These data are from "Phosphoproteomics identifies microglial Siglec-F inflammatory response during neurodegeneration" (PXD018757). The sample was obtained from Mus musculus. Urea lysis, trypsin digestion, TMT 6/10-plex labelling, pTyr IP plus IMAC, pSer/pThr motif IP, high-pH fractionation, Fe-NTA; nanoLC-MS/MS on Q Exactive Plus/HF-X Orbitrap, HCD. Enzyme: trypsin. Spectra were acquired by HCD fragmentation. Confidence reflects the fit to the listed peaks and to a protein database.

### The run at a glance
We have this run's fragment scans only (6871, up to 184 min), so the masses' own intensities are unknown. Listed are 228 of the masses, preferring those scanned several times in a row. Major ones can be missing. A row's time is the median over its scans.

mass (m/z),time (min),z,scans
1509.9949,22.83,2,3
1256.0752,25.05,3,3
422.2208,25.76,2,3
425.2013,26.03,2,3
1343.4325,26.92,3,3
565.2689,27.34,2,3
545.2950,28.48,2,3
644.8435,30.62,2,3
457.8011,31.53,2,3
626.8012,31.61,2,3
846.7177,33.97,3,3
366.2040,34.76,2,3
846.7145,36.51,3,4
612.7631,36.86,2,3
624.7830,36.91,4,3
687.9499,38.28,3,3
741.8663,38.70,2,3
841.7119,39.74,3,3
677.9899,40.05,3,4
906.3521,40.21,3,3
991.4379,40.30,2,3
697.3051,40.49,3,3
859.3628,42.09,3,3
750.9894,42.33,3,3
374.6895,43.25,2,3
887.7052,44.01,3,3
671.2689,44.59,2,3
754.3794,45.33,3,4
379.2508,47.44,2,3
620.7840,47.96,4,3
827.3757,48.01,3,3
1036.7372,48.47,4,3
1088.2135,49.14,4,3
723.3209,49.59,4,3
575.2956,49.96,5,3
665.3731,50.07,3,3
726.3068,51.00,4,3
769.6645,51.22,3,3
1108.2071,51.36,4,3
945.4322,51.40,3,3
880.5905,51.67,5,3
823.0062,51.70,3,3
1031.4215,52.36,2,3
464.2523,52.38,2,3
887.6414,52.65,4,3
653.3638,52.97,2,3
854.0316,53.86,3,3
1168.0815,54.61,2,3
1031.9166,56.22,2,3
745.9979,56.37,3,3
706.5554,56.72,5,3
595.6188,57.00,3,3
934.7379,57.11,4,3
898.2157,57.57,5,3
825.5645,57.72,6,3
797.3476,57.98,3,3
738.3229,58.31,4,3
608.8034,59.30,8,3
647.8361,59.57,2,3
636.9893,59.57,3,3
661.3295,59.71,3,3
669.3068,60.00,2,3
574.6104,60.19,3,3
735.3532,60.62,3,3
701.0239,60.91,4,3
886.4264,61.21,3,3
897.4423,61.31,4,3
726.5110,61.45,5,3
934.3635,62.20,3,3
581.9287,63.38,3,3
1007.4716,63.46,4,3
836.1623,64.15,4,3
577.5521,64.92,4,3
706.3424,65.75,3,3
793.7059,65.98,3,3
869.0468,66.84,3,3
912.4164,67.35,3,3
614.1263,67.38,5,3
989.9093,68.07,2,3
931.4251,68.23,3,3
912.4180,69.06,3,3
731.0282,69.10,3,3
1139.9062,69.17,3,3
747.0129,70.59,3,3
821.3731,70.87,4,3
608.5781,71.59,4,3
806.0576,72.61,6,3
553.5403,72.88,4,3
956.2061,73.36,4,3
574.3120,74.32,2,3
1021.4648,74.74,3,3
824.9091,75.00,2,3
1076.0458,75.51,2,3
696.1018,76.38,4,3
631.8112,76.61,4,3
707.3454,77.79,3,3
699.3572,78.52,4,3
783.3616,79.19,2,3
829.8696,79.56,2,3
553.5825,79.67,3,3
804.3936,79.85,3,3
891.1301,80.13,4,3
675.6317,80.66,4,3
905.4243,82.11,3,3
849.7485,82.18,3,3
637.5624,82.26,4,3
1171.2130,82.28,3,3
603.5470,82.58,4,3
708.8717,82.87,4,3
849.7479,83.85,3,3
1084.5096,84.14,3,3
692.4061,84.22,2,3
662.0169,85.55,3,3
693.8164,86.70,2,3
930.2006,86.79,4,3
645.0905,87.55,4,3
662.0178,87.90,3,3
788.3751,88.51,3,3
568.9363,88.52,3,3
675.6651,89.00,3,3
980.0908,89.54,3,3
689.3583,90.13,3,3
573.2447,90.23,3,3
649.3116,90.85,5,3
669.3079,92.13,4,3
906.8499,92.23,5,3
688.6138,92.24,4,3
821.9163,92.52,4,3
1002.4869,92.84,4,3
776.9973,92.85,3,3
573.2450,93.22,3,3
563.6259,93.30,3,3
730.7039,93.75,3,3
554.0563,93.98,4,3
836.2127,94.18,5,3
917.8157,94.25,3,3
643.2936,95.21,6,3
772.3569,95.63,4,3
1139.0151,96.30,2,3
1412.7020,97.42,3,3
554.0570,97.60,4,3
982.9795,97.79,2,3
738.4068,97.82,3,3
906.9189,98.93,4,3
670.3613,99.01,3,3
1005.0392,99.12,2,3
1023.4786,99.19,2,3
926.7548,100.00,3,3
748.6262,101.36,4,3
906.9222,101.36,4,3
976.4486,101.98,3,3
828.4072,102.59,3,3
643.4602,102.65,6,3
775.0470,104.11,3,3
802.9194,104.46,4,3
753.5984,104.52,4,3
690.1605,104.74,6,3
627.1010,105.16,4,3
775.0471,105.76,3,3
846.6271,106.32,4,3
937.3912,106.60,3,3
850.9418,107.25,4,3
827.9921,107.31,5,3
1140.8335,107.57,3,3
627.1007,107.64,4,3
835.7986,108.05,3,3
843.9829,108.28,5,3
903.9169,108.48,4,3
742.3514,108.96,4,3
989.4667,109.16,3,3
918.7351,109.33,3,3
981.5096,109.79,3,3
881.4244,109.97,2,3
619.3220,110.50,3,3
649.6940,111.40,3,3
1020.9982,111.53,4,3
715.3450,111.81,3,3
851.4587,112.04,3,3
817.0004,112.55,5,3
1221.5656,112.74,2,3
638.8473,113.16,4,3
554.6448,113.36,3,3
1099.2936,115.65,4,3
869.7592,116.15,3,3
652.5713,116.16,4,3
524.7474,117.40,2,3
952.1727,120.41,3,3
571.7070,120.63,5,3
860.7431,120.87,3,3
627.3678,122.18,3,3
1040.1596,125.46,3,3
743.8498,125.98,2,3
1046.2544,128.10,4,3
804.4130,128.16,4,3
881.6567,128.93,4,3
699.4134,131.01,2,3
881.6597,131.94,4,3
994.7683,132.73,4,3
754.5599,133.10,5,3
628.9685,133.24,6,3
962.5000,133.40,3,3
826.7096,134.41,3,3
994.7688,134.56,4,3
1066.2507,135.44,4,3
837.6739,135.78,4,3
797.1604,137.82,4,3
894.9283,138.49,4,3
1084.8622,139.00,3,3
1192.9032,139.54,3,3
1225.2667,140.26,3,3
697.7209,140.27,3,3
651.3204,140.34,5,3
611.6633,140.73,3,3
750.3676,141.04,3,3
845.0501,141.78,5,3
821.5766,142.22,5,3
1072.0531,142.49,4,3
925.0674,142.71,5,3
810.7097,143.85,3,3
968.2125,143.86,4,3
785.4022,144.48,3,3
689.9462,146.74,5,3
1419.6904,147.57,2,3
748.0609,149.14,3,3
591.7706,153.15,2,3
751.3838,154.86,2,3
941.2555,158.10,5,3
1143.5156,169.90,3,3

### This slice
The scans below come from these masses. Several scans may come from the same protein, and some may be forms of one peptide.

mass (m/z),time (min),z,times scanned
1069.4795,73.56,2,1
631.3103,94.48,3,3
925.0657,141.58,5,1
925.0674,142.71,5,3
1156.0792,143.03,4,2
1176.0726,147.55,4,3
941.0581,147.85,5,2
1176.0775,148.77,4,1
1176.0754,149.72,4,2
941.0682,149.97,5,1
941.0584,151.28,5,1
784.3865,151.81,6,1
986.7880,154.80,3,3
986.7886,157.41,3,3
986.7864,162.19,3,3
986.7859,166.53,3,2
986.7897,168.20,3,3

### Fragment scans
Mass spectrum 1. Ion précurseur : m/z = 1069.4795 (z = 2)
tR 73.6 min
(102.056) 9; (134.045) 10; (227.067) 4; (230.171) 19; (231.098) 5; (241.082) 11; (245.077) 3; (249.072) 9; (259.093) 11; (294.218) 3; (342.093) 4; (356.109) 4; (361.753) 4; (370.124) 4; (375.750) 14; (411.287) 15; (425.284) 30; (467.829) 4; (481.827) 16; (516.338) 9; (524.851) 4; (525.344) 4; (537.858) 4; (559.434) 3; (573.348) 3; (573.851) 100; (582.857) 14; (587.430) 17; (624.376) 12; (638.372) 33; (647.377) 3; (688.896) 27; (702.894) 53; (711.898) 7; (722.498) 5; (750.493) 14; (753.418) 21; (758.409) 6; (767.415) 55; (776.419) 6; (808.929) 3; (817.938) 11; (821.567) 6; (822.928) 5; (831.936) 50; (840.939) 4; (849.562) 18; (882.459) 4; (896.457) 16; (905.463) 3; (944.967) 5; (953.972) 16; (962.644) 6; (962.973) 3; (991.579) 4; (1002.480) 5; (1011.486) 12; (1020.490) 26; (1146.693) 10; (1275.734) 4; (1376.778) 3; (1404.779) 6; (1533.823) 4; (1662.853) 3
Peak identities: 573.851 is b6-H3PO4++, 767.415 is b9-H3PO4++, 702.894 is b8-H3PO4++, 831.936 is b10-H3PO4++, 638.372 is b7-H3PO4++, 1020.490 is parent-H3PO4++, 230.171 is whole tag, 849.562 is b3, 587.430 is b1, 953.972 is b12-H3PO4++, 896.457 is b11-H3PO4++, 750.493 is b2, 241.082 is int EE-H2O, 259.093 is int EE, 1146.693 is b6-H3PO4, 134.045 is y1, 102.056 is Imm-E, 249.072 is y2, 962.644 is b4, 1404.779 is b8-H3PO4, 821.567 is a3, 722.498 is a2, 231.098 is int EE-CO, 1275.734 is b7-H3PO4, 1533.823 is b9-H3PO4, 227.067 is int DE-H2O, 559.434 is a1, 245.077 is int DE, 1662.853 is b10-H3PO4
Putative IDs:
- [TMT6plex]-K[TMT6plex]YVIS[Phospho]DEEEEEDD - 0.99

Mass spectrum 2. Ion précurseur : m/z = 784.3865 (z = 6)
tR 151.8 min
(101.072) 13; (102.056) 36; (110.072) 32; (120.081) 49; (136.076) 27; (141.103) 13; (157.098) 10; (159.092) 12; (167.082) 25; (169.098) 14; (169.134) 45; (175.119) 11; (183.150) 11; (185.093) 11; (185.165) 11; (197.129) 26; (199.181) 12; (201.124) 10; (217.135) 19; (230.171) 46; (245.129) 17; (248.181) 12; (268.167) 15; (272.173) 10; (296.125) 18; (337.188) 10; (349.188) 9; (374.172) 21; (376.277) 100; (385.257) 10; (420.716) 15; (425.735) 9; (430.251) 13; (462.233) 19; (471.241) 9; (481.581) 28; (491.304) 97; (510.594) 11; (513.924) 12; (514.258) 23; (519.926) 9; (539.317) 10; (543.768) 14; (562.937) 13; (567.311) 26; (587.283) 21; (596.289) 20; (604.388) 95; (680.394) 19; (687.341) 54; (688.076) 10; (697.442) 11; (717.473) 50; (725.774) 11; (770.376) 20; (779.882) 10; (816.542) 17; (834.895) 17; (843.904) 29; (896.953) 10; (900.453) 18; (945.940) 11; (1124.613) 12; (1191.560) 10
Peak identities: 376.277 is y1, 491.304 is y2, 604.388 is y3, 687.341 is b10-H3PO4++, 717.473 is y4, 120.081 is Imm-F, 230.171 is whole tag, 169.134 is int PV-CO, 102.056 is Imm-E, 110.072 is Imm-H, 843.904 is b13-H3PO4++, 136.076 is Imm-Y, 567.311 is b3, 197.129 is int PV, 167.082 is int PS-H2O, 587.283 is b8-H2O++, 374.172 is int PFE, 596.289 is b8++, 462.233 is b6-H2O++, 217.135 is int PF-CO, 680.394 is b4, 900.453 is b14-H3PO4++, 816.542 is y5, 245.129 is int PF, 420.716 is b5++, 268.167 is int PVA, 543.768 is b7-H2O++, 430.251 is b2, 185.093 is int PS, 1191.560 is b8, 157.098 is int PS-CO, 539.317 is a3, 201.124 is int SL, 471.241 is b6++
Putative IDs:
- [TMT6plex]-AEHIC[Carbamidomethyl]TYSLS[Phospho]PSELPVASVEK[TMT6plex]DS[Phospho]PES[Phospho]PFEVIIDK[TMT6plex] - 0.45
- [TMT6plex]-AEHIC[Carbamidomethyl]TYSLS[Phospho]PSELPVAS[Phospho]VEK[TMT6plex]DSPES[Phospho]PFEVIIDK[TMT6plex] - 0.10
- [TMT6plex]-AEHIC[Carbamidomethyl]TYSLS[Phospho]PSELPVAS[Phospho]VEK[TMT6plex]DS[Phospho]PESPFEVIIDK[TMT6plex] - 0.10
- [TMT6plex]-AEHIC[Carbamidomethyl]T[Phospho]YSLSPSELPVASVEK[TMT6plex]DS[Phospho]PES[Phospho]PFEVIIDK[TMT6plex] - 0.10

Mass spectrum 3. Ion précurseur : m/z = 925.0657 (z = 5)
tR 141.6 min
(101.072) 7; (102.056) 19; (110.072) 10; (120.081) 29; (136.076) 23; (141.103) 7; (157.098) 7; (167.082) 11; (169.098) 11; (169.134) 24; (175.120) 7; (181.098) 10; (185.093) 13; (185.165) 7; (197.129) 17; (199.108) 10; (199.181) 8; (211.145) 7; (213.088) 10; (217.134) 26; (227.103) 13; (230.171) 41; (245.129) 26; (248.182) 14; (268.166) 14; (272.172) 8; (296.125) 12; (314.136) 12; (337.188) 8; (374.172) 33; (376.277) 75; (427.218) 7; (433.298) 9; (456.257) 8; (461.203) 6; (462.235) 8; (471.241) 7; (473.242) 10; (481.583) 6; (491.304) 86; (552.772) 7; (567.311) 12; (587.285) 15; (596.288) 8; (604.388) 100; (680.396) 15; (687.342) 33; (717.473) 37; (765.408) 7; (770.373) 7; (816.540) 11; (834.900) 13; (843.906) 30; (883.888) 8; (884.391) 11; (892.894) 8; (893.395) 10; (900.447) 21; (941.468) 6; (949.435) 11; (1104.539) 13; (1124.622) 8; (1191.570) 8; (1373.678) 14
Peak identities: 604.388 is y3, 491.304 is y2, 376.277 is y1, 230.171 is whole tag, 717.473 is y4, 374.172 is int PFE, 687.342 is b10-H3PO4++, 843.906 is b13-H3PO4++, 120.081 is Imm-F, 245.129 is int PF, 217.134 is int PF-CO, 169.134 is int PV-CO, 136.076 is Imm-Y, 900.447 is b14-H3PO4++, 102.056 is Imm-E, 197.129 is int PV, 680.396 is b4, 587.285 is b8-H2O++, 268.166 is int PVA, 1373.678 is b10-H3PO4, 1104.539 is b7, 185.093 is int PS, 227.103 is int PE, 296.125 is int PSE-H2O, 314.136 is int PSE, 567.311 is b3, 167.082 is int PS-H2O, 816.540 is y5, 884.391 is b13-H2O++ iso1, 949.435 is b14++, 893.395 is b13++ iso1, 473.242 is int PFEV, 199.108 is int PE-CO, 110.072 is Imm-H, 892.894 is b13++, 1191.570 is b8, 883.888 is b13-H2O++, 596.288 is b8++, 462.235 is b6-H2O++, 552.772 is b7++, 427.218 is int PSEL, 157.098 is int PS-CO, 211.145 is int LP, 471.241 is b6++, 461.203 is int ESPF, 941.468 is b6
Putative IDs:
- [TMT6plex]-AEHIC[Carbamidomethyl]TYSLS[Phospho]PSELPVASVEK[TMT6plex]DS[Phospho]PESPFEVIIDK[TMT6plex] - 0.45
- [TMT6plex]-AEHIC[Carbamidomethyl]TYSLS[Phospho]PSELPVASVEK[TMT6plex]DSPES[Phospho]PFEVIIDK[TMT6plex] - 0.30
- [TMT6plex]-AEHIC[Carbamidomethyl]TYSLS[Phospho]PSELPVAS[Phospho]VEK[TMT6plex]DSPESPFEVIIDK[TMT6plex] - 0.10

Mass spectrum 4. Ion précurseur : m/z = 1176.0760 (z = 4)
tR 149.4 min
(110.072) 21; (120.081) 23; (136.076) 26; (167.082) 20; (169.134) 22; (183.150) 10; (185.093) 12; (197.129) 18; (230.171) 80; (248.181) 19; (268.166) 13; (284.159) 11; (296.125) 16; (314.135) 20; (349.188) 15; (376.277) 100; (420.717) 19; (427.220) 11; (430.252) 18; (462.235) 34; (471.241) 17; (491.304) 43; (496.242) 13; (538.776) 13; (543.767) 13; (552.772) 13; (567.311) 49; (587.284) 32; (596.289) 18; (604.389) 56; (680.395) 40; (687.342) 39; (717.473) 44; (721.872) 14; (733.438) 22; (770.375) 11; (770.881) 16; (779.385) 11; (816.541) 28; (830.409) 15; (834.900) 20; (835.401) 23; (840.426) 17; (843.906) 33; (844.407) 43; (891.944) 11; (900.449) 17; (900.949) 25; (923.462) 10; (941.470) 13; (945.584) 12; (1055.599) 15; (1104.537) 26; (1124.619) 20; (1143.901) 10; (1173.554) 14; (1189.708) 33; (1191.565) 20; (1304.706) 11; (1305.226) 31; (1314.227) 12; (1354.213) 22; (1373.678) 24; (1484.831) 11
Peak identities: 376.277 is y1, 230.171 is whole tag, 604.389 is y3, 567.311 is b3, 717.473 is y4, 844.407 is b13-H3PO4++ iso1, 491.304 is y2, 680.395 is b4, 687.342 is b10-H3PO4++, 462.235 is b6-H2O++, 843.906 is b13-H3PO4++, 1189.708 is y8, 587.284 is b8-H2O++, 816.541 is y5, 1104.537 is b7, 136.076 is Imm-Y, 900.949 is b14-H3PO4++ iso1, 1373.678 is b10-H3PO4, 120.081 is Imm-F, 169.134 is int PV-CO, 110.072 is Imm-H, 167.082 is int PS-H2O, 1191.565 is b8, 314.135 is int PSE, 420.717 is b5++, 430.252 is b2, 197.129 is int PV, 596.289 is b8++, 840.426 is b5, 471.241 is b6++, 900.449 is b14-H3PO4++, 296.125 is int PSE-H2O, 1173.554 is b8-H2O, 941.470 is b6, 268.166 is int PVA, 552.772 is b7++, 543.767 is b7-H2O++, 945.584 is y6, 185.093 is int PS, 779.385 is b12-H3PO4++, 1484.831 is y11-H3PO4, 427.220 is int PSEL, 284.159 is b3++, 923.462 is b6-H2O
Putative IDs:
- [TMT6plex]-AEHIC[Carbamidomethyl]TYSLS[Phospho]PSELPVASVEK[TMT6plex]DS[Phospho]PES[Phospho]PFEVIIDK[TMT6plex] - 0.75
- [TMT6plex]-AEHIC[Carbamidomethyl]TYSLS[Phospho]PSELPVAS[Phospho]VEK[TMT6plex]DSPES[Phospho]PFEVIIDK[TMT6plex] - 0.15
- [TMT6plex]-AEHIC[Carbamidomethyl]TYSLS[Phospho]PSELPVAS[Phospho]VEK[TMT6plex]DS[Phospho]PESPFEVIIDK[TMT6plex] - 0.05

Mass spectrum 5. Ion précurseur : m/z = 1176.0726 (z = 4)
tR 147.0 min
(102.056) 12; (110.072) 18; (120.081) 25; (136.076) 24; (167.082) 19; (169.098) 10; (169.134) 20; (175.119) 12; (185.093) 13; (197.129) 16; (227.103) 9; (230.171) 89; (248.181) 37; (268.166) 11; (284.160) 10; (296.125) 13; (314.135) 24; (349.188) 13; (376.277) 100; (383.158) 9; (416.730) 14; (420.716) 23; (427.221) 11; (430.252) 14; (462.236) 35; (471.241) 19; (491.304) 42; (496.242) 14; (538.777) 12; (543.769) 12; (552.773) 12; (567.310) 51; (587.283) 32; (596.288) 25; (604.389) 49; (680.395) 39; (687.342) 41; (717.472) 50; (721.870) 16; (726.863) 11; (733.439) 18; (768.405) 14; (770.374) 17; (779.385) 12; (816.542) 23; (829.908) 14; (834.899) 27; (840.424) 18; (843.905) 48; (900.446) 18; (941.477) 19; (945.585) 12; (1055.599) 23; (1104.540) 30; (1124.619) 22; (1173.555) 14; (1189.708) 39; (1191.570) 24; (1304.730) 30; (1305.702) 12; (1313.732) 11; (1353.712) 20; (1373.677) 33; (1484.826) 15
Peak identities: 376.277 is y1, 230.171 is whole tag, 567.310 is b3, 717.472 is y4, 604.389 is y3, 843.905 is b13-H3PO4++, 491.304 is y2, 687.342 is b10-H3PO4++, 680.395 is b4, 1189.708 is y8, 462.236 is b6-H2O++, 1373.677 is b10-H3PO4, 587.283 is b8-H2O++, 1104.540 is b7, 120.081 is Imm-F, 596.288 is b8++, 136.076 is Imm-Y, 1191.570 is b8, 314.135 is int PSE, 420.716 is b5++, 816.542 is y5, 169.134 is int PV-CO, 1353.712 is y20-H3PO4++, 471.241 is b6++, 167.082 is int PS-H2O, 941.477 is b6, 840.424 is b5, 110.072 is Imm-H, 900.446 is b14-H3PO4++, 197.129 is int PV, 1484.826 is y11-H3PO4, 430.252 is b2, 1173.555 is b8-H2O, 296.125 is int PSE-H2O, 185.093 is int PS, 552.773 is b7++, 543.769 is b7-H2O++, 779.385 is b12-H3PO4++, 945.585 is y6, 102.056 is Imm-E, 268.166 is int PVA, 427.221 is int PSEL, 284.160 is b3++, 227.103 is int PE
Putative IDs:
- [TMT6plex]-AEHIC[Carbamidomethyl]TYSLS[Phospho]PSELPVASVEK[TMT6plex]DS[Phospho]PES[Phospho]PFEVIIDK[TMT6plex] - 0.75
- [TMT6plex]-AEHIC[Carbamidomethyl]TYSLS[Phospho]PSELPVAS[Phospho]VEK[TMT6plex]DSPES[Phospho]PFEVIIDK[TMT6plex] - 0.20

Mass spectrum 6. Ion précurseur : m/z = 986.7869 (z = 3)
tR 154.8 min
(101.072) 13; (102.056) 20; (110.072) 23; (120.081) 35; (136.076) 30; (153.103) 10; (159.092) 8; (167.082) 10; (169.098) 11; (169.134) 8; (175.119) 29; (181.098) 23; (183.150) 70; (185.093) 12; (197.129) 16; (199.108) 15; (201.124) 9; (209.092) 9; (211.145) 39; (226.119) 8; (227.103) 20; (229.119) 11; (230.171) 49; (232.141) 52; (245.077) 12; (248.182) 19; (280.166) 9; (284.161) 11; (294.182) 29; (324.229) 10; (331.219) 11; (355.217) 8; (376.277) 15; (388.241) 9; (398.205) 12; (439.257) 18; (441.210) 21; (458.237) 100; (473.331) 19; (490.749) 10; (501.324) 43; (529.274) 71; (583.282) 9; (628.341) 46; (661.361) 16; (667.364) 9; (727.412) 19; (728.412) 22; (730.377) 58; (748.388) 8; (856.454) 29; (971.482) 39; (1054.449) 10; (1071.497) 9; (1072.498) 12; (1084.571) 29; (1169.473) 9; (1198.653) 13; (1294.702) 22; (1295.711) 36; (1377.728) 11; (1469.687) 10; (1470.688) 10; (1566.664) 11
Peak identities: 458.237 is y4, 529.274 is y5, 183.150 is int PL-CO, 730.377 is b5-H3PO4, 232.141 is y2, 230.171 is whole tag, 628.341 is y6, 501.324 is b3, 971.482 is y9, 211.145 is int PL, 856.454 is y8, 175.119 is y1, 1084.571 is y10, 181.098 is y3++, 1294.702 is y12, 441.210 is y4-NH3, 227.103 is int PE, 102.056 is Imm-E, 473.331 is a3, 727.412 is y7, 439.257 is int PLLD, 661.361 is b4, 199.108 is int PE-CO, 245.077 is int ED, 229.119 is int LD, 169.098 is int AP, 1566.664 is b12-H3PO4, 331.219 is b1, 324.229 is int PLL, 1054.449 is b7, 209.092 is int PE-H2O, 388.241 is b2, 201.124 is int SL, 667.364 is int PLLDEV, 1169.473 is b8, 1071.497 is b8-H3PO4
Putative IDs:
- [TMT6plex]-TGLC[Carbamidomethyl]S[Phospho]PEDNSLT[Phospho]PLLDEVVAPEGR - 0.80
- [TMT6plex]-TGLC[Carbamidomethyl]S[Phospho]PEDNS[Phospho]LTPLLDEVVAPEGR - 0.20

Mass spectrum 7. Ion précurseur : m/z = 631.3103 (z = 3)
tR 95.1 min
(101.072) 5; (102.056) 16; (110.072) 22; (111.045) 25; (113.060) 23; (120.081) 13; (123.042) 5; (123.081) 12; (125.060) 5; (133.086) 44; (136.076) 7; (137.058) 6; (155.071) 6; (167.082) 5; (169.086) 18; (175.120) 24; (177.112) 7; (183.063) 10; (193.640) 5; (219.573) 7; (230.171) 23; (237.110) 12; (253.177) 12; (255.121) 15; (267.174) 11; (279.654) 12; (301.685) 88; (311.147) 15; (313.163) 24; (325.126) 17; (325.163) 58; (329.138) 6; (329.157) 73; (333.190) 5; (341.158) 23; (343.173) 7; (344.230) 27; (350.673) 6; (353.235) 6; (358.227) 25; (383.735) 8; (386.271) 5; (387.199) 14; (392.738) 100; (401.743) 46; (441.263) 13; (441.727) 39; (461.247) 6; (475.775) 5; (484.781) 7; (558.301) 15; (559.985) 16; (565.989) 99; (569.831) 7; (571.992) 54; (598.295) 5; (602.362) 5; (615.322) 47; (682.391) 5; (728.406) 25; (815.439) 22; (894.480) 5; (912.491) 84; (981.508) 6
Peak identities: 301.685 is b3-H3PO4++, 912.491 is y9, 615.322 is y6, 441.727 is b5-H3PO4++, 358.227 is b4-H3PO4++, 728.406 is y7, 175.120 is y1, 230.171 is whole tag, 815.439 is y8, 558.301 is y5, 120.081 is Imm-F, 279.654 is y5++, 267.174 is b2++, 350.673 is b3++, 461.247 is y4, 981.508 is y10-H3PO4, 193.640 is b1++, 386.271 is b1, 333.190 is y3, 101.072 is Imm-Q, 894.480 is y9-H2O, 598.295 is y6-NH3, 602.362 is b3-H3PO4
Putative IDs:
- [TMT6plex]-RFS[Phospho]LS[Phospho]PSLGPQASR - 0.99

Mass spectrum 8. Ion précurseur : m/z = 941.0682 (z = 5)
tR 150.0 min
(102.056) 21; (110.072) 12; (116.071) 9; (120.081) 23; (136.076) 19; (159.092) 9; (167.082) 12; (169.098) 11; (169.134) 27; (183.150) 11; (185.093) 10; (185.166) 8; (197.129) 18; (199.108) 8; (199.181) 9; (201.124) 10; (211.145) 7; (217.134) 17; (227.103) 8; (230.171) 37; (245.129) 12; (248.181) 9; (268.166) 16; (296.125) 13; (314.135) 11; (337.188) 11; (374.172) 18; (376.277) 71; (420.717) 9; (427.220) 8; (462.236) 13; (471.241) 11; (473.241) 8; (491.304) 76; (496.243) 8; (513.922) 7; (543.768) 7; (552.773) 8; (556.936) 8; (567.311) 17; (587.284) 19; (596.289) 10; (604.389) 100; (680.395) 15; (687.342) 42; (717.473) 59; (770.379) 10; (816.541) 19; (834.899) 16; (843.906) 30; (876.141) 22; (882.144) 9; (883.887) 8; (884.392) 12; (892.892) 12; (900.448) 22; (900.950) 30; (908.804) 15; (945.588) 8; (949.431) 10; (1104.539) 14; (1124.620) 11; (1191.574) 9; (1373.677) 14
Peak identities: 604.389 is y3, 491.304 is y2, 376.277 is y1, 717.473 is y4, 687.342 is b10-H3PO4++, 230.171 is whole tag, 843.906 is b13-H3PO4++, 900.950 is b14-H3PO4++ iso1, 169.134 is int PV-CO, 120.081 is Imm-F, 900.448 is b14-H3PO4++, 102.056 is Imm-E, 587.284 is b8-H2O++, 816.541 is y5, 136.076 is Imm-Y, 374.172 is int PFE, 197.129 is int PV, 567.311 is b3, 217.134 is int PF-CO, 268.166 is int PVA, 680.395 is b4, 1373.677 is b10-H3PO4, 1104.539 is b7, 462.236 is b6-H2O++, 296.125 is int PSE-H2O, 884.392 is b13-H2O++ iso1, 892.892 is b13++, 110.072 is Imm-H, 245.129 is int PF, 167.082 is int PS-H2O, 471.241 is b6++, 183.150 is int LP-CO, 314.135 is int PSE, 185.093 is int PS, 949.431 is b14++, 596.289 is b8++, 201.124 is int SL, 420.717 is b5++, 1191.574 is b8, 883.887 is b13-H2O++, 199.108 is int PE-CO, 227.103 is int PE, 473.241 is int PFEV, 552.773 is b7++, 945.588 is y6, 427.220 is int PSEL, 211.145 is int LP, 543.768 is b7-H2O++
Putative IDs:
- [TMT6plex]-AEHIC[Carbamidomethyl]TYSLS[Phospho]PSELPVASVEK[TMT6plex]DS[Phospho]PES[Phospho]PFEVIIDK[TMT6plex] - 0.55
- [TMT6plex]-AEHIC[Carbamidomethyl]TYSLS[Phospho]PSELPVAS[Phospho]VEK[TMT6plex]DS[Phospho]PESPFEVIIDK[TMT6plex] - 0.15
- [TMT6plex]-AEHIC[Carbamidomethyl]TYSLS[Phospho]PSELPVAS[Phospho]VEK[TMT6plex]DSPES[Phospho]PFEVIIDK[TMT6plex] - 0.15

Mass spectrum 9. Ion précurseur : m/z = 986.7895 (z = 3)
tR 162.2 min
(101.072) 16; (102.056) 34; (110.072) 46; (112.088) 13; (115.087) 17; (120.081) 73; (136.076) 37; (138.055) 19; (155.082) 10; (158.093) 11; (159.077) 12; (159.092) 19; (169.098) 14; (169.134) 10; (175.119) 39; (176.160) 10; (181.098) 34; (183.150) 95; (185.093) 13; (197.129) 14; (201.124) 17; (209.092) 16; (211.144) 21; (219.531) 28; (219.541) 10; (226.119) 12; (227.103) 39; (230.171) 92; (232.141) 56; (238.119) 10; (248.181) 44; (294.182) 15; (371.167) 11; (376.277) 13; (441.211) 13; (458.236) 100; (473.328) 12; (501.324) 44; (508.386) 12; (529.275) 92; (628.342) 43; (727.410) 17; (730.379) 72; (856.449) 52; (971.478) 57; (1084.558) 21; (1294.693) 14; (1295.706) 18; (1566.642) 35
Peak identities: 458.236 is y4, 183.150 is int PL-CO, 230.171 is whole tag, 529.275 is y5, 730.379 is b5-H3PO4, 971.478 is y9, 232.141 is y2, 856.449 is y8, 501.324 is b3, 628.342 is y6, 175.119 is y1, 227.103 is int PE, 102.056 is Imm-E, 181.098 is y3++, 1084.558 is y10, 211.144 is int PL, 1295.706 is y12 iso1, 727.410 is y7, 201.124 is int SL, 209.092 is int PE-H2O, 169.098 is int AP, 1294.693 is y12, 441.211 is y4-NH3, 112.088 is Imm-R-NH3, 473.328 is a3, 158.093 is y1-NH3
Putative IDs:
- [TMT6plex]-TGLC[Carbamidomethyl]S[Phospho]PEDNSLT[Phospho]PLLDEVVAPEGR - 0.65
- [TMT6plex]-TGLC[Carbamidomethyl]S[Phospho]PEDNS[Phospho]LTPLLDEVVAPEGR - 0.35

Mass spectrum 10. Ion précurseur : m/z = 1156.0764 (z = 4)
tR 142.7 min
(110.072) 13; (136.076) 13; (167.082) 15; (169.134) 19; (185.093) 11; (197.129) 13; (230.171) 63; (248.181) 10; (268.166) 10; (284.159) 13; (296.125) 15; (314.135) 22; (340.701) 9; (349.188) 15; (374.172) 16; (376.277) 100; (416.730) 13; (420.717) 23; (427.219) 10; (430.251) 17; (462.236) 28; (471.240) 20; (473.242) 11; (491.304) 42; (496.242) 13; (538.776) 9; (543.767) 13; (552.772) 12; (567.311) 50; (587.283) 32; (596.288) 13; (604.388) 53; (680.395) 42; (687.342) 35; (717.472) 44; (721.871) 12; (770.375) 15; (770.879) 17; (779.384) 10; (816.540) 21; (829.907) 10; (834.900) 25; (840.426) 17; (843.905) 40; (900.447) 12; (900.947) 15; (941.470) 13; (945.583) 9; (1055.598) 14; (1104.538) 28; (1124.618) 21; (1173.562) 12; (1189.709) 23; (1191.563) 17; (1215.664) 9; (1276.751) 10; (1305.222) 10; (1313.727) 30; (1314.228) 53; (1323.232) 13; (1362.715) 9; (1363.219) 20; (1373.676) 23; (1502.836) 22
Peak identities: 376.277 is y1, 230.171 is whole tag, 1314.228 is y20-H3PO4++ iso1, 604.388 is y3, 567.311 is b3, 717.472 is y4, 491.304 is y2, 680.395 is b4, 843.905 is b13-H3PO4++, 687.342 is b10-H3PO4++, 587.283 is b8-H2O++, 1313.727 is y20-H3PO4++, 1104.538 is b7, 462.236 is b6-H2O++, 420.717 is b5++, 1189.709 is y8, 1373.676 is b10-H3PO4, 314.135 is int PSE, 1502.836 is y11, 816.540 is y5, 1363.219 is y20++ iso1, 471.240 is b6++, 169.134 is int PV-CO, 430.251 is b2, 1191.563 is b8, 840.426 is b5, 374.172 is int PFE, 167.082 is int PS-H2O, 296.125 is int PSE-H2O, 900.947 is b14-H3PO4++ iso1, 941.470 is b6, 596.288 is b8++, 110.072 is Imm-H, 197.129 is int PV, 136.076 is Imm-Y, 284.159 is b3++, 543.767 is b7-H2O++, 1173.562 is b8-H2O, 552.772 is b7++, 900.447 is b14-H3PO4++, 473.242 is int PFEV, 185.093 is int PS, 427.219 is int PSEL, 268.166 is int PVA, 779.384 is b12-H3PO4++, 1362.715 is y20++, 1215.664 is y18-H3PO4++, 340.701 is b4++, 945.583 is y6
Putative IDs:
- [TMT6plex]-AEHIC[Carbamidomethyl]TYSLS[Phospho]PSELPVASVEK[TMT6plex]DS[Phospho]PESPFEVIIDK[TMT6plex] - 0.75
- [TMT6plex]-AEHIC[Carbamidomethyl]TYSLS[Phospho]PSELPVAS[Phospho]VEK[TMT6plex]DSPESPFEVIIDK[TMT6plex] - 0.20

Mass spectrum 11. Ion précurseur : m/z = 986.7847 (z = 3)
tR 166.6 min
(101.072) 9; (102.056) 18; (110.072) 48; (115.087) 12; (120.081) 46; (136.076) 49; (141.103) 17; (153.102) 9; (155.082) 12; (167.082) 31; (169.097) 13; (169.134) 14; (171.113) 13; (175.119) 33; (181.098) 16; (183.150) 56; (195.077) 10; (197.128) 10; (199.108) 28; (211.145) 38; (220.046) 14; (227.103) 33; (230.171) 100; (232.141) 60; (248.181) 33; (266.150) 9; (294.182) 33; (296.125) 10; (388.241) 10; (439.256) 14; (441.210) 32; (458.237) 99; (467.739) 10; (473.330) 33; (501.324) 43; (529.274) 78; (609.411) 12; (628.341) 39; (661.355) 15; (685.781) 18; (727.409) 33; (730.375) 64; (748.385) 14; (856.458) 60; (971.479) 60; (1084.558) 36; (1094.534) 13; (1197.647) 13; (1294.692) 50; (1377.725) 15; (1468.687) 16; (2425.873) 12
Peak identities: 230.171 is whole tag, 458.237 is y4, 529.274 is y5, 730.375 is b5-H3PO4, 232.141 is y2, 971.479 is y9, 856.458 is y8, 183.150 is int PL-CO, 1294.692 is y12, 501.324 is b3, 628.341 is y6, 211.145 is int PL, 1084.558 is y10, 227.103 is int PE, 473.330 is a3, 727.409 is y7, 175.119 is y1, 441.210 is y4-NH3, 199.108 is int PE-CO, 102.056 is Imm-E, 141.103 is int AP-CO, 181.098 is y3++, 661.355 is b4, 1377.725 is y13-H3PO4, 439.256 is int PLLD, 1197.647 is y11, 169.097 is int AP, 171.113 is int GL, 388.241 is b2
Putative IDs:
- [TMT6plex]-TGLC[Carbamidomethyl]S[Phospho]PEDNSLT[Phospho]PLLDEVVAPEGR - 0.65
- [TMT6plex]-TGLC[Carbamidomethyl]SPEDNS[Phospho]LT[Phospho]PLLDEVVAPEGR - 0.35

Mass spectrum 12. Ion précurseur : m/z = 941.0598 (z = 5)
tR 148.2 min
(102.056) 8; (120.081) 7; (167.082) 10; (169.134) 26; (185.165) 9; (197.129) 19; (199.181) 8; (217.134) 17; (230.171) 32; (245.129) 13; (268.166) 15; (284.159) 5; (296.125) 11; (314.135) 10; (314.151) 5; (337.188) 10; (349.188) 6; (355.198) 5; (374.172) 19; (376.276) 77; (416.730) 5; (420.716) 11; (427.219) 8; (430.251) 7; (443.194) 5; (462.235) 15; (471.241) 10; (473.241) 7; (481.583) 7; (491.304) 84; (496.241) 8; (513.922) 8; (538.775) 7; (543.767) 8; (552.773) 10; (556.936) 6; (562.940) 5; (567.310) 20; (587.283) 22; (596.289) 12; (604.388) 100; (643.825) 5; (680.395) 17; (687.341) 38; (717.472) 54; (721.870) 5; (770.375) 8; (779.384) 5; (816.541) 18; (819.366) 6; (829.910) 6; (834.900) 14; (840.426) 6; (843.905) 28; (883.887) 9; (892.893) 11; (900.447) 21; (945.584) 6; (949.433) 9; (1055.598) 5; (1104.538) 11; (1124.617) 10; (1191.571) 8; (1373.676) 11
Peak identities: 604.388 is y3, 491.304 is y2, 376.276 is y1, 717.472 is y4, 687.341 is b10-H3PO4++, 230.171 is whole tag, 843.905 is b13-H3PO4++, 169.134 is int PV-CO, 587.283 is b8-H2O++, 900.447 is b14-H3PO4++, 567.310 is b3, 197.129 is int PV, 374.172 is int PFE, 816.541 is y5, 217.134 is int PF-CO, 680.395 is b4, 268.166 is int PVA, 462.235 is b6-H2O++, 245.129 is int PF, 596.289 is b8++, 420.716 is b5++, 1104.538 is b7, 1373.676 is b10-H3PO4, 892.893 is b13++, 296.125 is int PSE-H2O, 314.135 is int PSE, 471.241 is b6++, 552.773 is b7++, 883.887 is b13-H2O++, 949.433 is b14++, 543.767 is b7-H2O++, 102.056 is Imm-E, 427.219 is int PSEL, 1191.571 is b8, 120.081 is Imm-F, 430.251 is b2, 473.241 is int PFEV, 840.426 is b5, 945.584 is y6, 819.366 is b12-H2O++, 779.384 is b12-H3PO4++, 643.825 is b9-H2O++, 355.198 is int PVAS, 284.159 is b3++
Putative IDs:
- [TMT6plex]-AEHIC[Carbamidomethyl]TYSLS[Phospho]PSELPVASVEK[TMT6plex]DS[Phospho]PES[Phospho]PFEVIIDK[TMT6plex] - 0.60
- [TMT6plex]-AEHIC[Carbamidomethyl]TYSLS[Phospho]PSELPVAS[Phospho]VEK[TMT6plex]DS[Phospho]PESPFEVIIDK[TMT6plex] - 0.20
- [TMT6plex]-AEHIC[Carbamidomethyl]TYSLS[Phospho]PSELPVAS[Phospho]VEK[TMT6plex]DSPES[Phospho]PFEVIIDK[TMT6plex] - 0.15

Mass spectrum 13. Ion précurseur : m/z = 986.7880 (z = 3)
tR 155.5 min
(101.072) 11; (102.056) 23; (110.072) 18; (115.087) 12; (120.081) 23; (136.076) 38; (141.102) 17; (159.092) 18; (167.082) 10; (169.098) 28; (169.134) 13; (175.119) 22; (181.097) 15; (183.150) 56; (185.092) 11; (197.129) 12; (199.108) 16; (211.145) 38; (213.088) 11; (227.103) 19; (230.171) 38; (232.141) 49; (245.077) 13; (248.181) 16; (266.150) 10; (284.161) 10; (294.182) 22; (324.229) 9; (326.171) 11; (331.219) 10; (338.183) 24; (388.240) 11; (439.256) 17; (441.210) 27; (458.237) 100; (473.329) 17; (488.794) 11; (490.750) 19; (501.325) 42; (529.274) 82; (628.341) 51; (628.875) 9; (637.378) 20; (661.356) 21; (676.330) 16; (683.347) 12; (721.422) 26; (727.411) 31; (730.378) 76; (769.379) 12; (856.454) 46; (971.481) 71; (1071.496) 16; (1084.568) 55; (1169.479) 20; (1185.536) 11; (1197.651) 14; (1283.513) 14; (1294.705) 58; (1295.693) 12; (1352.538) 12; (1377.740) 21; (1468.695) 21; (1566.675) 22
Peak identities: 458.237 is y4, 529.274 is y5, 730.378 is b5-H3PO4, 971.481 is y9, 1294.705 is y12, 183.150 is int PL-CO, 1084.568 is y10, 628.341 is y6, 232.141 is y2, 856.454 is y8, 501.325 is b3, 230.171 is whole tag, 211.145 is int PL, 727.411 is y7, 169.098 is int AP, 441.210 is y4-NH3, 102.056 is Imm-E, 1566.675 is b12-H3PO4, 175.119 is y1, 1377.740 is y13-H3PO4, 661.356 is b4, 1169.479 is b8, 227.103 is int PE, 473.329 is a3, 439.256 is int PLLD, 141.102 is int AP-CO, 199.108 is int PE-CO, 1071.496 is b8-H3PO4, 181.097 is y3++, 1197.651 is y11, 1283.513 is b9, 245.077 is int ED, 1352.538 is b10-H2O, 1185.536 is b9-H3PO4, 388.240 is b2, 331.219 is b1, 324.229 is int PLL
Putative IDs:
- [TMT6plex]-TGLC[Carbamidomethyl]S[Phospho]PEDNSLT[Phospho]PLLDEVVAPEGR - 0.85
- [TMT6plex]-TGLC[Carbamidomethyl]S[Phospho]PEDNS[Phospho]LTPLLDEVVAPEGR - 0.10

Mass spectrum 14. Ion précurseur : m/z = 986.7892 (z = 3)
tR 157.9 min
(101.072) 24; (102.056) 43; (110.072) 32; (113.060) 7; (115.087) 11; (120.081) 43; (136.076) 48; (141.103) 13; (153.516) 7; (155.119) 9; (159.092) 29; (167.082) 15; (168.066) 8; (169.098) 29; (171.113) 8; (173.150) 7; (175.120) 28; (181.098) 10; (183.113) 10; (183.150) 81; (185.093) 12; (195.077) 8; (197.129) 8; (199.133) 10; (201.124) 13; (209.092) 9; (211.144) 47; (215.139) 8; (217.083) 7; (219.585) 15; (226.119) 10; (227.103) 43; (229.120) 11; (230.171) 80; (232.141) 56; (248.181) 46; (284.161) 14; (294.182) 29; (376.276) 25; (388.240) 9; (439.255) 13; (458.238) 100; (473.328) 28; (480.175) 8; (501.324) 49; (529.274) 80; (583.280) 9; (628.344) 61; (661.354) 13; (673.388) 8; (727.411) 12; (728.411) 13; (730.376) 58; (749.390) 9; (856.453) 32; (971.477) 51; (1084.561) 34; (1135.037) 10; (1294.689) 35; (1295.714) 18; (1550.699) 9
The same precursor as scan 13, but 2 min later. The peaks in common include scan 13's y4, y5, y6, y7, y8, y9, y10 and y12.
Peak identities: 458.238 is y4, 183.150 is int PL-CO, 529.274 is y5, 230.171 is whole tag, 628.344 is y6, 730.376 is b5-H3PO4, 232.141 is y2, 971.477 is y9, 501.324 is b3, 211.144 is int PL, 227.103 is int PE, 102.056 is Imm-E, 1294.689 is y12, 1084.561 is y10, 856.453 is y8, 169.098 is int AP, 175.120 is y1, 473.328 is a3, 141.103 is int AP-CO, 439.255 is int PLLD, 201.124 is int SL, 661.354 is b4, 727.411 is y7, 229.120 is int LD, 183.113 is int SL-H2O, 181.098 is y3++, 388.240 is b2, 209.092 is int PE-H2O, 171.113 is int GL
Putative IDs:
- [TMT6plex]-TGLC[Carbamidomethyl]S[Phospho]PEDNSLT[Phospho]PLLDEVVAPEGR - 0.60
- [TMT6plex]-TGLC[Carbamidomethyl]S[Phospho]PEDNS[Phospho]LTPLLDEVVAPEGR - 0.35

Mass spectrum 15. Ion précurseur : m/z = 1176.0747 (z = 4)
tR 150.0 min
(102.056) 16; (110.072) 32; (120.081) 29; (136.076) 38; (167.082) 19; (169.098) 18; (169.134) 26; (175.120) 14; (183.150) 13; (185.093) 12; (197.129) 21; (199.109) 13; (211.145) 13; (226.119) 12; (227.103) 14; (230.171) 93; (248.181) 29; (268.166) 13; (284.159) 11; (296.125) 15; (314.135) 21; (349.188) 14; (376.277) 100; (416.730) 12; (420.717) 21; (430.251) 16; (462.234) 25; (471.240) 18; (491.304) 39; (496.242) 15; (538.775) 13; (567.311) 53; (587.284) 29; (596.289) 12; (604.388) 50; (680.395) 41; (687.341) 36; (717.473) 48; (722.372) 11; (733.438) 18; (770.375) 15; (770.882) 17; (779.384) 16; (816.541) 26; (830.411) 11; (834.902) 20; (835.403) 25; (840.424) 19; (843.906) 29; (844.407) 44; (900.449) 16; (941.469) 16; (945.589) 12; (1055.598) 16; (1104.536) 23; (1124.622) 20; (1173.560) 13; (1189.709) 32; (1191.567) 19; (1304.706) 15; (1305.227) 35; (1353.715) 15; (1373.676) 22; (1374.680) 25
Peak identities: 376.277 is y1, 230.171 is whole tag, 567.311 is b3, 604.388 is y3, 717.473 is y4, 844.407 is b13-H3PO4++ iso1, 680.395 is b4, 491.304 is y2, 136.076 is Imm-Y, 687.341 is b10-H3PO4++, 110.072 is Imm-H, 1189.709 is y8, 843.906 is b13-H3PO4++, 587.284 is b8-H2O++, 120.081 is Imm-F, 816.541 is y5, 169.134 is int PV-CO, 1374.680 is b10-H3PO4 iso1, 462.234 is b6-H2O++, 1104.536 is b7, 1373.676 is b10-H3PO4, 197.129 is int PV, 314.135 is int PSE, 420.717 is b5++, 167.082 is int PS-H2O, 1191.567 is b8, 840.424 is b5, 471.240 is b6++, 941.469 is b6, 900.449 is b14-H3PO4++, 102.056 is Imm-E, 779.384 is b12-H3PO4++, 430.251 is b2, 296.125 is int PSE-H2O, 1353.715 is y20-H3PO4++, 227.103 is int PE, 268.166 is int PVA, 211.145 is int LP, 199.109 is int PE-CO, 183.150 is int LP-CO, 1173.560 is b8-H2O, 945.589 is y6, 185.093 is int PS, 596.289 is b8++, 284.159 is b3++
Putative IDs:
- [TMT6plex]-AEHIC[Carbamidomethyl]TYSLS[Phospho]PSELPVASVEK[TMT6plex]DS[Phospho]PES[Phospho]PFEVIIDK[TMT6plex] - 0.65
- [TMT6plex]-AEHIC[Carbamidomethyl]TYSLS[Phospho]PSELPVAS[Phospho]VEK[TMT6plex]DSPES[Phospho]PFEVIIDK[TMT6plex] - 0.15
- [TMT6plex]-AEHIC[Carbamidomethyl]TYSLS[Phospho]PSELPVAS[Phospho]VEK[TMT6plex]DS[Phospho]PESPFEVIIDK[TMT6plex] - 0.15

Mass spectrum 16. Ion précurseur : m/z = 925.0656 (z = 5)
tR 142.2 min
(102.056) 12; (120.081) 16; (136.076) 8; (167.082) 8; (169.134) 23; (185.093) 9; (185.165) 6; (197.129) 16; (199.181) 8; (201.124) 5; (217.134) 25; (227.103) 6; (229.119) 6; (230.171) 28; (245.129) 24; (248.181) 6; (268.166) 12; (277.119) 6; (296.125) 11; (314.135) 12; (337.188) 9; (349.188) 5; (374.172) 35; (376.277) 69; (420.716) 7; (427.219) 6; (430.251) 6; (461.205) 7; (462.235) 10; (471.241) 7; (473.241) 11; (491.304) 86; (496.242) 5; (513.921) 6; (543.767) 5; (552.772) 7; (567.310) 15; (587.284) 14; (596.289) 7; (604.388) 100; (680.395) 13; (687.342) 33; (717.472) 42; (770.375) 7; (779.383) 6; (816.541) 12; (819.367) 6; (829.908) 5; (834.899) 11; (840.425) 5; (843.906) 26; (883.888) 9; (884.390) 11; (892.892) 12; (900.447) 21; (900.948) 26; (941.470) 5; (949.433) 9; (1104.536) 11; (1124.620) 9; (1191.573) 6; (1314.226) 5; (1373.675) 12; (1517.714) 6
Peak identities: 604.388 is y3, 491.304 is y2, 376.277 is y1, 717.472 is y4, 374.172 is int PFE, 687.342 is b10-H3PO4++, 230.171 is whole tag, 843.906 is b13-H3PO4++, 900.948 is b14-H3PO4++ iso1, 217.134 is int PF-CO, 245.129 is int PF, 169.134 is int PV-CO, 900.447 is b14-H3PO4++, 197.129 is int PV, 120.081 is Imm-F, 567.310 is b3, 587.284 is b8-H2O++, 680.395 is b4, 102.056 is Imm-E, 892.892 is b13++, 314.135 is int PSE, 268.166 is int PVA, 1373.675 is b10-H3PO4, 816.541 is y5, 296.125 is int PSE-H2O, 1104.536 is b7, 473.241 is int PFEV, 884.390 is b13-H2O++ iso1, 462.235 is b6-H2O++, 185.093 is int PS, 883.888 is b13-H2O++, 949.433 is b14++, 136.076 is Imm-Y, 167.082 is int PS-H2O, 596.289 is b8++, 420.716 is b5++, 471.241 is b6++, 552.772 is b7++, 461.205 is int ESPF, 427.219 is int PSEL, 1191.573 is b8, 277.119 is int FE, 227.103 is int PE, 430.251 is b2, 229.119 is int VE, 819.367 is b12-H2O++, 779.383 is b12-H3PO4++, 941.470 is b6, 840.425 is b5, 201.124 is int SL, 543.767 is b7-H2O++
Putative IDs:
- [TMT6plex]-AEHIC[Carbamidomethyl]TYSLS[Phospho]PSELPVASVEK[TMT6plex]DS[Phospho]PESPFEVIIDK[TMT6plex] - 0.40
- [TMT6plex]-AEHIC[Carbamidomethyl]TYSLS[Phospho]PSELPVASVEK[TMT6plex]DSPES[Phospho]PFEVIIDK[TMT6plex] - 0.30
- [TMT6plex]-AEHIC[Carbamidomethyl]TYSLS[Phospho]PSELPVAS[Phospho]VEK[TMT6plex]DSPESPFEVIIDK[TMT6plex] - 0.10

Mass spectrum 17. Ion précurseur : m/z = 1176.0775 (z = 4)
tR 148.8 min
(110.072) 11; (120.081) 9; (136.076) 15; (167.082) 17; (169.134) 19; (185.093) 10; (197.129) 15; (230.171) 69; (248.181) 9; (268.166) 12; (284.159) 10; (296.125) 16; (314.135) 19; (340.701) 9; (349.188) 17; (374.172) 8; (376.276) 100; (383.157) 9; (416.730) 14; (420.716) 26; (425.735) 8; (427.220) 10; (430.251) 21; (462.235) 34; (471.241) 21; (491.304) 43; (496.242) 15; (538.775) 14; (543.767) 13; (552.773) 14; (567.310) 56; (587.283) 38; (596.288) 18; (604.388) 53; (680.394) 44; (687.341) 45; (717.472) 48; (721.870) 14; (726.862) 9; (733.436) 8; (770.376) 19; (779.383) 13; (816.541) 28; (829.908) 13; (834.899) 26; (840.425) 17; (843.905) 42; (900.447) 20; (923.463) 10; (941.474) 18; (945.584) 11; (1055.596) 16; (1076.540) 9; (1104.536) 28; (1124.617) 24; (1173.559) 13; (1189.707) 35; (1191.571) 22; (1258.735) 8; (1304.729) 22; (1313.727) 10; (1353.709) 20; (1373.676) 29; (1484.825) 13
Peak identities: 376.276 is y1, 230.171 is whole tag, 567.310 is b3, 604.388 is y3, 717.472 is y4, 687.341 is b10-H3PO4++, 680.394 is b4, 491.304 is y2, 843.905 is b13-H3PO4++, 587.283 is b8-H2O++, 1189.707 is y8, 462.235 is b6-H2O++, 1373.676 is b10-H3PO4, 1104.536 is b7, 816.541 is y5, 420.716 is b5++, 1191.571 is b8, 471.241 is b6++, 430.251 is b2, 900.447 is b14-H3PO4++, 1353.709 is y20-H3PO4++, 169.134 is int PV-CO, 314.135 is int PSE, 596.288 is b8++, 941.474 is b6, 167.082 is int PS-H2O, 840.425 is b5, 296.125 is int PSE-H2O, 136.076 is Imm-Y, 197.129 is int PV, 552.773 is b7++, 543.767 is b7-H2O++, 1173.559 is b8-H2O, 779.383 is b12-H3PO4++, 1484.825 is y11-H3PO4, 268.166 is int PVA, 945.584 is y6, 110.072 is Imm-H, 284.159 is b3++, 185.093 is int PS, 427.220 is int PSEL, 923.463 is b6-H2O, 340.701 is b4++, 1076.540 is a7, 120.081 is Imm-F, 374.172 is int PFE, 1258.735 is y9-H3PO4
Putative IDs:
- [TMT6plex]-AEHIC[Carbamidomethyl]TYSLS[Phospho]PSELPVASVEK[TMT6plex]DS[Phospho]PES[Phospho]PFEVIIDK[TMT6plex] - 0.75
- [TMT6plex]-AEHIC[Carbamidomethyl]TYSLS[Phospho]PSELPVAS[Phospho]VEK[TMT6plex]DSPES[Phospho]PFEVIIDK[TMT6plex] - 0.20

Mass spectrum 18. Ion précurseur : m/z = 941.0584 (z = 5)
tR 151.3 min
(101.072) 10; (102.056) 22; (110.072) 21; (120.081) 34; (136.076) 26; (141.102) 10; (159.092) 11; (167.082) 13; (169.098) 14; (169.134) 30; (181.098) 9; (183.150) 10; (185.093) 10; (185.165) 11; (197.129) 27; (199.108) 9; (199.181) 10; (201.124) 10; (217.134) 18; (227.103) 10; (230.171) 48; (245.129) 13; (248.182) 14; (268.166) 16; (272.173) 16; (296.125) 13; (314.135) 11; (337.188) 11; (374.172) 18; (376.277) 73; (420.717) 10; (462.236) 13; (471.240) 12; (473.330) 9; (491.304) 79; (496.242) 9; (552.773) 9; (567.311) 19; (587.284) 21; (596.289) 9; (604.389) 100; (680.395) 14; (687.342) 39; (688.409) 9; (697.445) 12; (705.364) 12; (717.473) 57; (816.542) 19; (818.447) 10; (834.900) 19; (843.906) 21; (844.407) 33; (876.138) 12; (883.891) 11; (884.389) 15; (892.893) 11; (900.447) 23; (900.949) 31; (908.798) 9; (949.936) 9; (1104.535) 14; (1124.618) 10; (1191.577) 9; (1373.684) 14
Peak identities: 604.389 is y3, 491.304 is y2, 376.277 is y1, 717.473 is y4, 230.171 is whole tag, 687.342 is b10-H3PO4++, 120.081 is Imm-F, 844.407 is b13-H3PO4++ iso1, 900.949 is b14-H3PO4++ iso1, 169.134 is int PV-CO, 197.129 is int PV, 136.076 is Imm-Y, 900.447 is b14-H3PO4++, 102.056 is Imm-E, 843.906 is b13-H3PO4++, 110.072 is Imm-H, 587.284 is b8-H2O++, 816.542 is y5, 567.311 is b3, 217.134 is int PF-CO, 374.172 is int PFE, 268.166 is int PVA, 884.389 is b13-H2O++ iso1, 1373.684 is b10-H3PO4, 680.395 is b4, 1104.535 is b7, 245.129 is int PF, 296.125 is int PSE-H2O, 167.082 is int PS-H2O, 462.236 is b6-H2O++, 471.240 is b6++, 892.893 is b13++, 314.135 is int PSE, 883.891 is b13-H2O++, 420.717 is b5++, 227.103 is int PE, 185.093 is int PS, 201.124 is int SL, 596.289 is b8++, 1191.577 is b8, 199.108 is int PE-CO, 552.773 is b7++
Putative IDs:
- [TMT6plex]-AEHIC[Carbamidomethyl]TYSLS[Phospho]PSELPVASVEK[TMT6plex]DS[Phospho]PES[Phospho]PFEVIIDK[TMT6plex] - 0.55
- [TMT6plex]-AEHIC[Carbamidomethyl]TYSLS[Phospho]PSELPVAS[Phospho]VEK[TMT6plex]DS[Phospho]PESPFEVIIDK[TMT6plex] - 0.15
- [TMT6plex]-AEHIC[Carbamidomethyl]TYSLS[Phospho]PSELPVAS[Phospho]VEK[TMT6plex]DSPES[Phospho]PFEVIIDK[TMT6plex] - 0.15

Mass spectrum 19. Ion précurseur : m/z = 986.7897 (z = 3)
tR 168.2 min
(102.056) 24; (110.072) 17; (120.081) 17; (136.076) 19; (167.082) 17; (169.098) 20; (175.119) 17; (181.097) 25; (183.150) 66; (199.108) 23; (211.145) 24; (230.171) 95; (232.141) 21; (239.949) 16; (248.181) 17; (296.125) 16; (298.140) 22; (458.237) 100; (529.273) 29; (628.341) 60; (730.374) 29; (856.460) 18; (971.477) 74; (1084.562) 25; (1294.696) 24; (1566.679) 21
The same precursor as scan 13, but 13 min later. Shared peaks include scan 13's y3++, y4, y5, y6, y8, y9, y10 and y12.
Peak identities: 458.237 is y4, 230.171 is whole tag, 971.477 is y9, 183.150 is int PL-CO, 628.341 is y6, 529.273 is y5, 730.374 is b5-H3PO4, 181.097 is y3++, 1084.562 is y10, 102.056 is Imm-E, 211.145 is int PL, 1294.696 is y12, 298.140 is int APE, 1566.679 is b12-H3PO4, 232.141 is y2, 169.098 is int AP, 856.460 is y8, 175.119 is y1
Putative IDs:
- [TMT6plex]-TGLC[Carbamidomethyl]S[Phospho]PEDNSLT[Phospho]PLLDEVVAPEGR - 0.60
- [TMT6plex]-TGLC[Carbamidomethyl]S[Phospho]PEDNS[Phospho]LTPLLDEVVAPEGR - 0.15
- [TMT6plex]-T[Phospho]GLC[Carbamidomethyl]SPEDNSLT[Phospho]PLLDEVVAPEGR - 0.10

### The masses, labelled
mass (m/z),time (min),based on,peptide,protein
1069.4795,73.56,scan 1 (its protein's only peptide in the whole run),[TMT6plex]-K[TMT6plex]YVIS[Phospho]DEEEEEDD,Leo1 (rests on one peptide)
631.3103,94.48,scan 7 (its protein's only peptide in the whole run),[TMT6plex]-RFS[Phospho]LS[Phospho]PSLGPQASR,Fam53c (rests on one peptide)
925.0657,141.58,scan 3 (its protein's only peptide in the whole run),[TMT6plex]-AEHIC[Carbamidomethyl]TYSLS[Phospho]PSELPVASVEK[TMT6plex]DS[Phospho]PESPFEVIIDK[TMT6plex] (site uncertain),Rtn3 (rests on one peptide)
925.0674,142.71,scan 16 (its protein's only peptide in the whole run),[TMT6plex]-AEHIC[Carbamidomethyl]TYSLS[Phospho]PSELPVASVEK[TMT6plex]DS[Phospho]PESPFEVIIDK[TMT6plex] (site uncertain),Rtn3 (rests on one peptide)
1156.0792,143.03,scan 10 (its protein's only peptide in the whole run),[TMT6plex]-AEHIC[Carbamidomethyl]TYSLS[Phospho]PSELPVASVEK[TMT6plex]DS[Phospho]PESPFEVIIDK[TMT6plex] (site uncertain),Rtn3 (rests on one peptide)
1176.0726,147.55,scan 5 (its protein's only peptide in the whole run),[TMT6plex]-AEHIC[Carbamidomethyl]TYSLS[Phospho]PSELPVASVEK[TMT6plex]DS[Phospho]PES[Phospho]PFEVIIDK[TMT6plex] (site uncertain),Rtn3 (rests on one peptide)
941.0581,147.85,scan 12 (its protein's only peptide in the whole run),[TMT6plex]-AEHIC[Carbamidomethyl]TYSLS[Phospho]PSELPVASVEK[TMT6plex]DS[Phospho]PES[Phospho]PFEVIIDK[TMT6plex] (site uncertain),Rtn3 (rests on one peptide)
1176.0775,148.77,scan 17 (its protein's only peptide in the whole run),[TMT6plex]-AEHIC[Carbamidomethyl]TYSLS[Phospho]PSELPVASVEK[TMT6plex]DS[Phospho]PES[Phospho]PFEVIIDK[TMT6plex] (site uncertain),Rtn3 (rests on one peptide)
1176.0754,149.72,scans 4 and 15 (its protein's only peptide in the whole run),[TMT6plex]-AEHIC[Carbamidomethyl]TYSLS[Phospho]PSELPVASVEK[TMT6plex]DS[Phospho]PES[Phospho]PFEVIIDK[TMT6plex] (site uncertain),Rtn3 (rests on one peptide)
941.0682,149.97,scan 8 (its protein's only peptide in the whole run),[TMT6plex]-AEHIC[Carbamidomethyl]TYSLS[Phospho]PSELPVASVEK[TMT6plex]DS[Phospho]PES[Phospho]PFEVIIDK[TMT6plex] (site uncertain),Rtn3 (rests on one peptide)
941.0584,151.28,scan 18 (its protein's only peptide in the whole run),[TMT6plex]-AEHIC[Carbamidomethyl]TYSLS[Phospho]PSELPVASVEK[TMT6plex]DS[Phospho]PES[Phospho]PFEVIIDK[TMT6plex] (site uncertain),Rtn3 (rests on one peptide)
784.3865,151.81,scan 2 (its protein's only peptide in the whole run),[TMT6plex]-AEHIC[Carbamidomethyl]TYSLS[Phospho]PSELPVASVEK[TMT6plex]DS[Phospho]PES[Phospho]PFEVIIDK[TMT6plex] (only a guess),"Rtn3, if the peptide is right (rests on one peptide)"
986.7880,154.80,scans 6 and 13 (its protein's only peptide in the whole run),[TMT6plex]-TGLC[Carbamidomethyl]S[Phospho]PEDNSLT[Phospho]PLLDEVVAPEGR (site uncertain),Fam171a2 (rests on one peptide)
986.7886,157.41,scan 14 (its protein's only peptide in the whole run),[TMT6plex]-TGLC[Carbamidomethyl]S[Phospho]PEDNSLT[Phospho]PLLDEVVAPEGR (site uncertain),Fam171a2 (rests on one peptide)
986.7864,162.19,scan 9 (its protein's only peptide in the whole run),[TMT6plex]-TGLC[Carbamidomethyl]S[Phospho]PEDNSLT[Phospho]PLLDEVVAPEGR (site uncertain),Fam171a2 (rests on one peptide)
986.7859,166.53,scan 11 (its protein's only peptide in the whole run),[TMT6plex]-TGLC[Carbamidomethyl]S[Phospho]PEDNSLT[Phospho]PLLDEVVAPEGR (site uncertain),Fam171a2 (rests on one peptide)
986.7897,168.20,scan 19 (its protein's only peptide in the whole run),[TMT6plex]-TGLC[Carbamidomethyl]S[Phospho]PEDNSLT[Phospho]PLLDEVVAPEGR (site uncertain),Fam171a2 (rests on one peptide)